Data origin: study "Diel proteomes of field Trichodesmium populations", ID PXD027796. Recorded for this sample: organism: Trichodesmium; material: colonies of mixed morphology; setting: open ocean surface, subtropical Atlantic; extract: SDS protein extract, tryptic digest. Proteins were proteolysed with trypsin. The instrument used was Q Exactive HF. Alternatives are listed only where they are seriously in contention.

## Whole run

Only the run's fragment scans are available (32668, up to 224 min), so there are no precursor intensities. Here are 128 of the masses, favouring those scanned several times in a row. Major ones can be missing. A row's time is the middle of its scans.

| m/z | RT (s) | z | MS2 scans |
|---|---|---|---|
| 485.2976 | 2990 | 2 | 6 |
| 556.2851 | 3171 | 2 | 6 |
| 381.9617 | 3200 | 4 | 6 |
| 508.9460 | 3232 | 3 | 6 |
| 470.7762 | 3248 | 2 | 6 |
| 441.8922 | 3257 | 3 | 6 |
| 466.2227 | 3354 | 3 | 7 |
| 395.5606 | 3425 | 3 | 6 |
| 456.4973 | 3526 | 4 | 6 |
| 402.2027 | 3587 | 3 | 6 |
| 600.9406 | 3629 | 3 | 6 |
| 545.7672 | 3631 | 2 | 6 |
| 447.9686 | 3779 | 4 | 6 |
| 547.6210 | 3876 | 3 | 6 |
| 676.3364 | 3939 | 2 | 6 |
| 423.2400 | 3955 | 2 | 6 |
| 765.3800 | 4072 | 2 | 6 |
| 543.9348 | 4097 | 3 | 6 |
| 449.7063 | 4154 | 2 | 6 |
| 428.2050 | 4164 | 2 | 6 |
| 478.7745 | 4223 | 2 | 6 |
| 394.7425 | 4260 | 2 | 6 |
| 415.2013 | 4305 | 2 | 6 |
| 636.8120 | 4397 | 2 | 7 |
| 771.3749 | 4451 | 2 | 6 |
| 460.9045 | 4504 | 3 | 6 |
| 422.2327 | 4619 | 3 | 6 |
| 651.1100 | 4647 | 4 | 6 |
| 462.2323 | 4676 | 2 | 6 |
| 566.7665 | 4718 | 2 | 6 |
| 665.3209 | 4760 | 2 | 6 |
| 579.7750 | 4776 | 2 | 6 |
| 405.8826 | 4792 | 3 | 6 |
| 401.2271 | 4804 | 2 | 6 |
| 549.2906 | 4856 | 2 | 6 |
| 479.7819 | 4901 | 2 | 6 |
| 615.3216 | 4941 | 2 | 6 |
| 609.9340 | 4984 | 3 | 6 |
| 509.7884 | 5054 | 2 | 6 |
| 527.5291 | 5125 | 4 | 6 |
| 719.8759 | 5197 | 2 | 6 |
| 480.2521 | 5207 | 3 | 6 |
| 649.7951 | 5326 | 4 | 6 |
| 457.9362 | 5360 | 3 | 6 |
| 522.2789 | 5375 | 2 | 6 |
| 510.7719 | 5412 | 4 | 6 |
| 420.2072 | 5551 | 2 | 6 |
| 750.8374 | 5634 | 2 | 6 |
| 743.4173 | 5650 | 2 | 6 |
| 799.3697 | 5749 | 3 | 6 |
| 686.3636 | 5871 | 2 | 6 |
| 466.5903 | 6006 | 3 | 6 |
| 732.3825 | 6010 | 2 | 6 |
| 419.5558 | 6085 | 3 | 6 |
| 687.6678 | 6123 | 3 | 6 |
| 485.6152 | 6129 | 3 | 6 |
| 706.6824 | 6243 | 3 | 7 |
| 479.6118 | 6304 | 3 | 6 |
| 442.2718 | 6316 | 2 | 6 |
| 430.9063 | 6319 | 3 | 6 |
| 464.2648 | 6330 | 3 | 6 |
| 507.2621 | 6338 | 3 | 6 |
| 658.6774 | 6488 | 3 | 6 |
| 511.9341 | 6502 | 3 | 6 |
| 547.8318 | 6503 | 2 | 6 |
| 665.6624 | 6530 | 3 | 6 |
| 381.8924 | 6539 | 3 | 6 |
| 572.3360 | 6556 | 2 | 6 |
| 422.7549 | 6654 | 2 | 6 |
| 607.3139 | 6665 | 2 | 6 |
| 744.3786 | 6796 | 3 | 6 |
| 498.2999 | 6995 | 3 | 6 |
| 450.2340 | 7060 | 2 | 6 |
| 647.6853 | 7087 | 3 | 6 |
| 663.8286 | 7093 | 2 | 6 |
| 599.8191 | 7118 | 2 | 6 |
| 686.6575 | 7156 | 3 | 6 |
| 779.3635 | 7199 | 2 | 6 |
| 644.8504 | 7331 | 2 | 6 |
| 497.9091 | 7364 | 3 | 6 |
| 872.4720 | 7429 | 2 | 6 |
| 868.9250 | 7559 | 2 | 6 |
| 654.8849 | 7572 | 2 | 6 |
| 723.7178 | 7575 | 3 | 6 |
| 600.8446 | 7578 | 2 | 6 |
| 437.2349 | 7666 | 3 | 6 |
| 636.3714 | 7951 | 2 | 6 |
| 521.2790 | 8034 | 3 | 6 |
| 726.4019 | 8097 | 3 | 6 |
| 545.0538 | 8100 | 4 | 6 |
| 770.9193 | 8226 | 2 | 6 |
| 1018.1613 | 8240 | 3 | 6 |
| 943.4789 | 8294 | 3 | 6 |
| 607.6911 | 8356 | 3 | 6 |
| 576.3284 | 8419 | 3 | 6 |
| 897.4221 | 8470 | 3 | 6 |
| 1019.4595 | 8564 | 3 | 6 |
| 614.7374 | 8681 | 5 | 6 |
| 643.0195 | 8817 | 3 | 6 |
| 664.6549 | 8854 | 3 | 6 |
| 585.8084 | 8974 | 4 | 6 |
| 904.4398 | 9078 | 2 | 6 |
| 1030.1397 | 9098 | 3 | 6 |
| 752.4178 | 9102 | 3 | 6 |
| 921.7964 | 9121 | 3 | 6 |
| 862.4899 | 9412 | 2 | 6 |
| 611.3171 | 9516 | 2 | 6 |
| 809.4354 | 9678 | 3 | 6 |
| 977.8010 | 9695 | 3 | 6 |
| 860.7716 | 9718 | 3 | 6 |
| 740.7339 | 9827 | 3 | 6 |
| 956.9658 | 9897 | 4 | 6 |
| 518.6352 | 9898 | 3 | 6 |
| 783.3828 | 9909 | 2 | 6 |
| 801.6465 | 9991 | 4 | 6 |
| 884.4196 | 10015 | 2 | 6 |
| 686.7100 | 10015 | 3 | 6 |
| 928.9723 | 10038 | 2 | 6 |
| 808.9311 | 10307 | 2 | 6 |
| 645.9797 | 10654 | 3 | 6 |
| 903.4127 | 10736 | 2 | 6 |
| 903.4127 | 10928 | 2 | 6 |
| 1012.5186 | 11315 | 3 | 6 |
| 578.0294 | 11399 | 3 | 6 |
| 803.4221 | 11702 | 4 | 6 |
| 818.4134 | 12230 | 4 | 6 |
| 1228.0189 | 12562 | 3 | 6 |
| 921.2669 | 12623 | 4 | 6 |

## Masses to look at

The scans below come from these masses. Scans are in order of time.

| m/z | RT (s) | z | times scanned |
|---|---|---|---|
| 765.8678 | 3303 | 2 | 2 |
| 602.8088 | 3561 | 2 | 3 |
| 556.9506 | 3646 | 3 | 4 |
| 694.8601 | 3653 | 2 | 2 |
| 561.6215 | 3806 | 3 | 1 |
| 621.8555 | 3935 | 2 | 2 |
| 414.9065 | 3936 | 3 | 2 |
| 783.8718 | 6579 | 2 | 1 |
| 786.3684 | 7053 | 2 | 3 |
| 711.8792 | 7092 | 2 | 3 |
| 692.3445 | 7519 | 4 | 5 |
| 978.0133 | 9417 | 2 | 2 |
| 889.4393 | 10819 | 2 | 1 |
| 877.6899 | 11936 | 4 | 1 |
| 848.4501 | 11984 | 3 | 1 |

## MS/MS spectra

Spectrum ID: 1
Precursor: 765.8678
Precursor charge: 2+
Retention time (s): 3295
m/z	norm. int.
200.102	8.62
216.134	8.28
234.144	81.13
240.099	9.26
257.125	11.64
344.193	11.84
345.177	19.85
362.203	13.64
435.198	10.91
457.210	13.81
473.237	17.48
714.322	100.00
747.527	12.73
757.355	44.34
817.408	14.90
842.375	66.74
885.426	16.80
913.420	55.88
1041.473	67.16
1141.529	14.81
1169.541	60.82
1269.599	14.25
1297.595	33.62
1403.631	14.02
Candidate sequences: {"[Gln->pyro-Glu]-QPSRFDQAQQQSK": "99%"}
Fragment matches: internal-QA = 200.10, y2-18 = 216.13, y2 = 234.14, internal-QQ = 257.13, y3-18 = 344.19, y6^2 = 345.18, y3 = 362.20, b4-17 = 435.20, b8^2 = 457.21, y4-17 = 473.24, b6 = 714.32, p-17^2 = 757.36, y7 = 817.41, b7 = 842.38, b8 = 913.42, b9 = 1041.47, a10 = 1141.53, b10 = 1169.54, a11 = 1269.60, b11 = 1297.60

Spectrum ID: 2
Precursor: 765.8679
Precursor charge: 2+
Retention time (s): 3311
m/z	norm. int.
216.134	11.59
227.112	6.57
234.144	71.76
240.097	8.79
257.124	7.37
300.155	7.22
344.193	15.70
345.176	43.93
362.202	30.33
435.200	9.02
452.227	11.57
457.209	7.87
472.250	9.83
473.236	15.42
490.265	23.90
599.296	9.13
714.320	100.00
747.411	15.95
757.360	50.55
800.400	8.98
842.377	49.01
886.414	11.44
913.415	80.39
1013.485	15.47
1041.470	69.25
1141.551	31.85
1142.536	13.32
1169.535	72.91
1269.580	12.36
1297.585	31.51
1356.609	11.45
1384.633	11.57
Same precursor as scan 1 and at about the same time. The peaks in common include that scan's b8, b8^2, b9, b10, b11, y2, y3 and y6^2.
Candidate sequences: {"[Gln->pyro-Glu]-QPSRFDQAQQQSK": "99%"}
Fragment matches: y2-18 = 216.13, y2 = 234.14, internal-QQ = 257.12, y3-18 = 344.19, y6^2 = 345.18, y3 = 362.20, b4-17 = 435.20, b4 = 452.23, b8^2 = 457.21, y4-18 = 472.25, y4-17 = 473.24, y4 = 490.27, b5 = 599.30, b6 = 714.32, p-17^2 = 757.36, y7-17 = 800.40, b7 = 842.38, b8 = 913.42, b9 = 1041.47, b10 = 1169.54, b11 = 1297.59, b12 = 1384.63

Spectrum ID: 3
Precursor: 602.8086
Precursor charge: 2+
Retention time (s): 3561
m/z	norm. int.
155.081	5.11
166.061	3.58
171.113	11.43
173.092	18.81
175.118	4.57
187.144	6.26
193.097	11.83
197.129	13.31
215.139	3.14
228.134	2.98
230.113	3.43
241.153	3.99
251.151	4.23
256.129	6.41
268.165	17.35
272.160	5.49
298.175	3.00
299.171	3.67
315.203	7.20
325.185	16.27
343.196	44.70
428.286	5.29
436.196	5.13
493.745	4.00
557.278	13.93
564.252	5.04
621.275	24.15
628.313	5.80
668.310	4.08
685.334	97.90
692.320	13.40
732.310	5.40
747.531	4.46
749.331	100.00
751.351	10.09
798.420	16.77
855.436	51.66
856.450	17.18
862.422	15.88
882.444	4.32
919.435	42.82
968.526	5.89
Candidate sequences: {"ATLGIGAGQM[Oxidation]NR": "99%"}
Fragment matches: b2-18 = 155.08, internal-LG = 171.11, b2 = 173.09, y1 = 175.12, internal-TL-28 = 187.14, internal-TL-18 = 197.13, internal-TL = 215.14, internal-GIG = 228.13, b3-18 = 268.17, internal-TLG = 272.16, internal-GIGA = 299.17, a4 = 315.20, b4-18 = 325.19, b4 = 343.20, y3 = 436.20, y5-64 = 557.28, y4 = 564.25, y5 = 621.28, y6-64 = 628.31, y7-64 = 685.33, y6 = 692.32, y7-17 = 732.31, y7 = 749.33, y8-64 = 798.42, y9-64 = 855.44, y8 = 862.42, y9 = 919.44, y10-64 = 968.53

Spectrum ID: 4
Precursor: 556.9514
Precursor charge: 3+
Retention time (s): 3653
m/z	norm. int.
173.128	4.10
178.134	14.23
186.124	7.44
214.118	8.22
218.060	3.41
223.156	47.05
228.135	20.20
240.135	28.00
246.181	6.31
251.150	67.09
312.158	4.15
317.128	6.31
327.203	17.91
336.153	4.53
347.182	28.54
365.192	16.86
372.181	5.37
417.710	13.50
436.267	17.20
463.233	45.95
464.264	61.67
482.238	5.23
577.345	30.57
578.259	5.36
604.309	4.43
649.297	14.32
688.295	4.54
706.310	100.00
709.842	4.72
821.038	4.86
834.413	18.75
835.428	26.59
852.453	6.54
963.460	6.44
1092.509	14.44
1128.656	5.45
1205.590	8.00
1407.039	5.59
Candidate sequences: {"HLNVIEEKGADC[Carbamidomethyl]GVK": "99%"}
Fragment matches: internal-KG = 186.12, internal-NV = 214.12, internal-C[Carbamidomethyl]G = 218.06, a2 = 223.16, internal-LN = 228.14, y2 = 246.18, b2 = 251.15, internal-C[Carbamidomethyl]GV = 317.13, internal-LNV = 327.20, b3-18 = 347.18, b3 = 365.19, y8^2 = 417.71, a4 = 436.27, y4 = 463.23, b4 = 464.26, y9^2 = 482.24, b5 = 577.35, y5 = 578.26, y6 = 649.30, y7 = 706.31, y13^2 = 709.84, y8 = 834.41, b7 = 835.43, y9 = 963.46, y10 = 1092.51, y11 = 1205.59

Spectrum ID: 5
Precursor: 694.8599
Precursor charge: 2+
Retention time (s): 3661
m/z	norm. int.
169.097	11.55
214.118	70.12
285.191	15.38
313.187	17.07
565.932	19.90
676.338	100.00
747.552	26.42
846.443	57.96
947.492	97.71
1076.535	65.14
Candidate sequences: {"AAAVETGIGGTAGSAR": "90%"}
Fragment matches: b3 = 214.12, a4 = 285.19, b4 = 313.19, y8 = 676.34, y10 = 846.44, y11 = 947.49, y12 = 1076.54

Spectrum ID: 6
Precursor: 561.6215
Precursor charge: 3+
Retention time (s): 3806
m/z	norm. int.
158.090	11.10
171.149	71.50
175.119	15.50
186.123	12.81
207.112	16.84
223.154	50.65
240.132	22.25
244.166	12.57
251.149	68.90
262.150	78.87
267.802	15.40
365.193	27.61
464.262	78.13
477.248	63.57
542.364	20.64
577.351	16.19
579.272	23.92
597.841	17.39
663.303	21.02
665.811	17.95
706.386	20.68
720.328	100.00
Against scan 4, this peptide measures about 14.01 Da heavier. Shared peaks include that scan's b2, b3, b4 and b5. Shifted by that mass: that scan's y4 to 477.25, y7 to 720.33.
Candidate sequences: {"HLNVIEEKGADC[Propionamide]GVK": "70%"}
Fragment matches: internal-KG = 186.12, a2 = 223.15, b2 = 251.15, b3 = 365.19, b4 = 464.26, y4 = 477.25, b5 = 577.35, b6 = 706.39, y7 = 720.33

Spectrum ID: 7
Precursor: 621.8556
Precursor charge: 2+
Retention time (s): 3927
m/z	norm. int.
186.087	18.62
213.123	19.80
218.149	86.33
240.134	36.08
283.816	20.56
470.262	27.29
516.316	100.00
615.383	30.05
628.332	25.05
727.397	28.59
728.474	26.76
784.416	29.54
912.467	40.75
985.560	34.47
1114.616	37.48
Candidate sequences: {"KEEQLVGQIAK": "99%"}
Fragment matches: internal-GQ = 186.09, y2 = 218.15, b2-18 = 240.13, internal-EQLV = 470.26, y5 = 516.32, y6 = 615.38, b5 = 628.33, b6 = 727.40, y7 = 728.47, b7 = 784.42, b8 = 912.47, y9 = 985.56, y10 = 1114.62

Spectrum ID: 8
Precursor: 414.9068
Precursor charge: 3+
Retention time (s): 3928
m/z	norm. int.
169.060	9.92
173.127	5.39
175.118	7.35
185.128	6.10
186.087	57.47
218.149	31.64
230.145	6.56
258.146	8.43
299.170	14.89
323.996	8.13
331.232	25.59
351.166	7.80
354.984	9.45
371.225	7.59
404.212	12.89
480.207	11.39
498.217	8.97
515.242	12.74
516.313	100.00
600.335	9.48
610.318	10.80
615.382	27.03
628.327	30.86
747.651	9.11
Same neutral mass as scan 7, at another charge and at about the same time. Recurring here: scan 7's b5, y2, y5 and y6.
Candidate sequences: {"KEEQLVGQIAK": "99%"}
Fragment matches: internal-IA = 185.13, internal-GQ = 186.09, y2 = 218.15, y4^2 = 230.15, b2 = 258.15, internal-GQI = 299.17, y3 = 331.23, b4-17 = 498.22, b4 = 515.24, y5 = 516.31, a5 = 600.34, b5-18 = 610.32, y6 = 615.38, b5 = 628.33

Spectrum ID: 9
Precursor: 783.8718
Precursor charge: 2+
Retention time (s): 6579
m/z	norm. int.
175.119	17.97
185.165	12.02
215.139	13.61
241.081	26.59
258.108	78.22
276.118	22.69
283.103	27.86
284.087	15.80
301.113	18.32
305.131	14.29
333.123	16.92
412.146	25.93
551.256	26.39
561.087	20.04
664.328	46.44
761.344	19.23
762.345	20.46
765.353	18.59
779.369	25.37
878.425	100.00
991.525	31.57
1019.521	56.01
Candidate sequences: unknown

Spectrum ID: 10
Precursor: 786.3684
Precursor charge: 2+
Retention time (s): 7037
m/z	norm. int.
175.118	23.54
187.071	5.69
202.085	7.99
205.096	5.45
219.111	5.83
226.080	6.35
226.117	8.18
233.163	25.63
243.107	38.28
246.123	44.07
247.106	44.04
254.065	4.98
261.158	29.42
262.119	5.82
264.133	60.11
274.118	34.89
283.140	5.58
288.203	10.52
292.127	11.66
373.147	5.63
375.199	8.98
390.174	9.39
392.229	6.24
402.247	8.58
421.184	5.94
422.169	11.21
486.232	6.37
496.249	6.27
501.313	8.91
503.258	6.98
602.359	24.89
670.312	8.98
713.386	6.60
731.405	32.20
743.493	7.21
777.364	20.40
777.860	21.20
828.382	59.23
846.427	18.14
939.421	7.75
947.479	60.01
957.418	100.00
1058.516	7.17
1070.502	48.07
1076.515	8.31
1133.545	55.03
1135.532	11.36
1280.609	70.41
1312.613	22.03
Candidate sequences: {"QYFGETDETVNLR": "99%"}
Fragment matches: y1 = 175.12, internal-GE = 187.07, internal-FG = 205.10, a2 = 264.13, b2-18 = 274.12, y2 = 288.20, b2 = 292.13, y3 = 402.25, b3-18 = 421.18, b3-17 = 422.17, y4 = 501.31, y5 = 602.36, y6-18 = 713.39, y6 = 731.41, p-18^2 = 777.36, p-17^2 = 777.86, y7 = 846.43, y8 = 947.48, y9-18 = 1058.52, y9 = 1076.52, y10 = 1133.55, y11 = 1280.61

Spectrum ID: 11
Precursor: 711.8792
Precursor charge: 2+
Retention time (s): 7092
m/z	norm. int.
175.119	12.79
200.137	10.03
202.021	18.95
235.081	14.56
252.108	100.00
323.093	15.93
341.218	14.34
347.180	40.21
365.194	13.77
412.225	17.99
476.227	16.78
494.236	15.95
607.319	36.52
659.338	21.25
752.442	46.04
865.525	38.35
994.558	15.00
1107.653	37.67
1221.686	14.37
Candidate sequences: {"HNIEIAGLVPGM[Oxidation]R": "98%"}
Fragment matches: y1 = 175.12, b2-17 = 235.08, b2 = 252.11, internal-AGLV = 341.22, b3-18 = 347.18, b3 = 365.19, y4 = 476.23, b4 = 494.24, b5 = 607.32, y8-64 = 752.44, y9-64 = 865.53, y11-64 = 1107.65, y12-64 = 1221.69

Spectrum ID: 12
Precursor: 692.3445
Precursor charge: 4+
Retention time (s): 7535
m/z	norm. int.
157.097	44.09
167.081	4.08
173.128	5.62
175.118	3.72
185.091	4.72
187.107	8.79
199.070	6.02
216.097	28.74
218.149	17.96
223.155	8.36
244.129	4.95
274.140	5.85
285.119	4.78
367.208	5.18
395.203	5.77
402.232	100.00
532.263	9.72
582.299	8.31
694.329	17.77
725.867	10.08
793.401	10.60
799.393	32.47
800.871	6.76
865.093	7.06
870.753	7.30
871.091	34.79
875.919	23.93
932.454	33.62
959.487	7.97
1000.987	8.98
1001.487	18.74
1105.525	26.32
Candidate sequences: {"GVSQSLGHHIANDTVRDWVYEPSAK": "90%"}
Fragment matches: b2 = 157.10, internal-PS-18 = 167.08, internal-PS = 185.09, internal-VS = 187.11, internal-SQ = 216.10, y2 = 218.15, b3 = 244.13, internal-SLGH = 395.20, y4 = 402.23, y6 = 694.33, y12^2 = 725.87, y7 = 793.40, y23^3 = 870.75, y15^2 = 875.92, y16^2 = 932.45, y17^2 = 1000.99, y17^2 iso1 = 1001.49

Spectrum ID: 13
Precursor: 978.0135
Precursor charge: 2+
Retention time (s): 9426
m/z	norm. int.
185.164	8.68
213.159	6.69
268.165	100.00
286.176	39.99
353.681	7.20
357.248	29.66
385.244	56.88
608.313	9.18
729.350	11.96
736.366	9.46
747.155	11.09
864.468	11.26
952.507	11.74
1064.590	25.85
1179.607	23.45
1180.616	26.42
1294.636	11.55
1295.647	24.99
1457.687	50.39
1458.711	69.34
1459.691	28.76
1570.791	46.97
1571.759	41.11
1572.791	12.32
Candidate sequences: {"ATLVIYDDLSKQAQAYR": "99%"}
Fragment matches: internal-LV-28 = 185.16, internal-LV = 213.16, b3-18 = 268.17, b3 = 286.18, a4 = 357.25, b4 = 385.24, y5 = 608.31, y12^2 = 729.35, y6 = 736.37, y7 = 864.47, y9 = 1064.59, y10 = 1179.61, y10 iso1 = 1180.62, y11 = 1294.64, y12 = 1457.69, y13 = 1570.79

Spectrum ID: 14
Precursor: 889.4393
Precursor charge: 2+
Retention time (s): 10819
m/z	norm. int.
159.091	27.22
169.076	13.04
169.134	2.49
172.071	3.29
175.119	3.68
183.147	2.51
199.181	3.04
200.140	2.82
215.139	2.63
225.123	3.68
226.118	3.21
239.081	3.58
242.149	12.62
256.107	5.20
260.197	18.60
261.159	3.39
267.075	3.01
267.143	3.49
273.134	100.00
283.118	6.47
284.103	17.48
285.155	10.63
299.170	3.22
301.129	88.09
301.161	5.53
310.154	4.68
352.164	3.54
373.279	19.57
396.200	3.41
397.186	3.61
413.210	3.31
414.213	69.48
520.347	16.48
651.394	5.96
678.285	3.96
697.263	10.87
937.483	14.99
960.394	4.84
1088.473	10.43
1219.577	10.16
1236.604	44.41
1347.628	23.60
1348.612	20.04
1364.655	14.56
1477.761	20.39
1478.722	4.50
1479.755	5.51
Candidate sequences: none found

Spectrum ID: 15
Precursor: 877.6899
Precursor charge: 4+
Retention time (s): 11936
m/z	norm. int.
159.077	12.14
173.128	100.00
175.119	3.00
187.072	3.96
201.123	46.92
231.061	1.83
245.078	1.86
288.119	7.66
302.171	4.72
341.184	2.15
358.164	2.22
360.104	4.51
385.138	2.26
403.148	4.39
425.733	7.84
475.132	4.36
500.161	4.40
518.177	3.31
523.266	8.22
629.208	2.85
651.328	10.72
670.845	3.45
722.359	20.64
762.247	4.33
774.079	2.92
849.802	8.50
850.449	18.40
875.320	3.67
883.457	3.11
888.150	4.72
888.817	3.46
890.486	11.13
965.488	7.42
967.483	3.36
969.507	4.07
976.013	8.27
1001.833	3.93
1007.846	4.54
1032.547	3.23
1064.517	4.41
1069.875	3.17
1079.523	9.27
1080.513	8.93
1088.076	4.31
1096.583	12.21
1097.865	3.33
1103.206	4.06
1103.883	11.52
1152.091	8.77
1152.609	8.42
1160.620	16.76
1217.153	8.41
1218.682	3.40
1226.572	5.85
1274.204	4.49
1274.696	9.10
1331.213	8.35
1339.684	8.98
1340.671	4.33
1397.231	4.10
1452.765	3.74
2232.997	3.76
Candidate sequences: {"TVTGEDDEDLIQQIGDRAVILFNDKAQGYQR": "99%"}
Fragment matches: internal-TG = 159.08, a2 = 173.13, y1 = 175.12, internal-GE = 187.07, b2 = 201.12, internal-DD = 231.06, internal-ED = 245.08, internal-TGE = 288.12, b3 = 302.17, b4-18 = 341.18, internal-EDL = 358.16, internal-EDD = 360.10, internal-TGED = 403.15, y7^2 = 425.73, internal-DDED = 475.13, y4 = 523.27, y5 = 651.33, y6 = 722.36, y20^3 = 774.08, y7 = 850.45, y8 = 965.49, y17-17^2 = 967.48, y17^2 = 976.01, y18^2 = 1032.55, y9 = 1079.52, y19-17^2 = 1088.08, y19^2 = 1096.58, y29^3 = 1103.21, y20-17^2 = 1152.09, y20^2 = 1160.62, y21^2 = 1217.15, y10 = 1226.57, y23^2 = 1331.21, y11 = 1339.68, y12 = 1452.77

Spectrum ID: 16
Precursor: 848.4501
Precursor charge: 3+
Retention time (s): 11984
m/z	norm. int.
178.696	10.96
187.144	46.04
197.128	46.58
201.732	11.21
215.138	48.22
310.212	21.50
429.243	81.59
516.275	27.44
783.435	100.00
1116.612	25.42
Candidate sequences: {"LTLTEVSNFVWHGYLPGISPGQK": "60%"}
Fragment matches: a2 = 187.14, b2-18 = 197.13, b2 = 215.14, b3-18 = 310.21, y4 = 429.24, y5 = 516.28, y8 = 783.44, y11 = 1116.61

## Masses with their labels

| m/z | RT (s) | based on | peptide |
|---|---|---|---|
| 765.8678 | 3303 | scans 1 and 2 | [Gln->pyro-Glu]-QPSRFDQAQQQSK |
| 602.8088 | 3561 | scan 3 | ATLGIGAGQM[Oxidation]NR |
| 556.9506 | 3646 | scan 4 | HLNVIEEKGADC[Carbamidomethyl]GVK |
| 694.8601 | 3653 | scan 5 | AAAVETGIGGTAGSAR |
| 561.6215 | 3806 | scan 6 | HLNVIEEKGADC[Propionamide]GVK (uncertain) |
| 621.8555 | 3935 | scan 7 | KEEQLVGQIAK |
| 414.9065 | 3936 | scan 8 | KEEQLVGQIAK |
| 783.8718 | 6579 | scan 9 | unknown |
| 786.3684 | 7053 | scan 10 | QYFGETDETVNLR |
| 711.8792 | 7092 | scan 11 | HNIEIAGLVPGM[Oxidation]R |
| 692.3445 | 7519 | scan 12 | GVSQSLGHHIANDTVRDWVYEPSAK |
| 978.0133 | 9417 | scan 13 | ATLVIYDDLSKQAQAYR |
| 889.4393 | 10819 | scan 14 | unknown |
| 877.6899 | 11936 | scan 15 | TVTGEDDEDLIQQIGDRAVILFNDKAQGYQR |
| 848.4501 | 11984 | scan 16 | LTLTEVSNFVWHGYLPGISPGQK (uncertain) |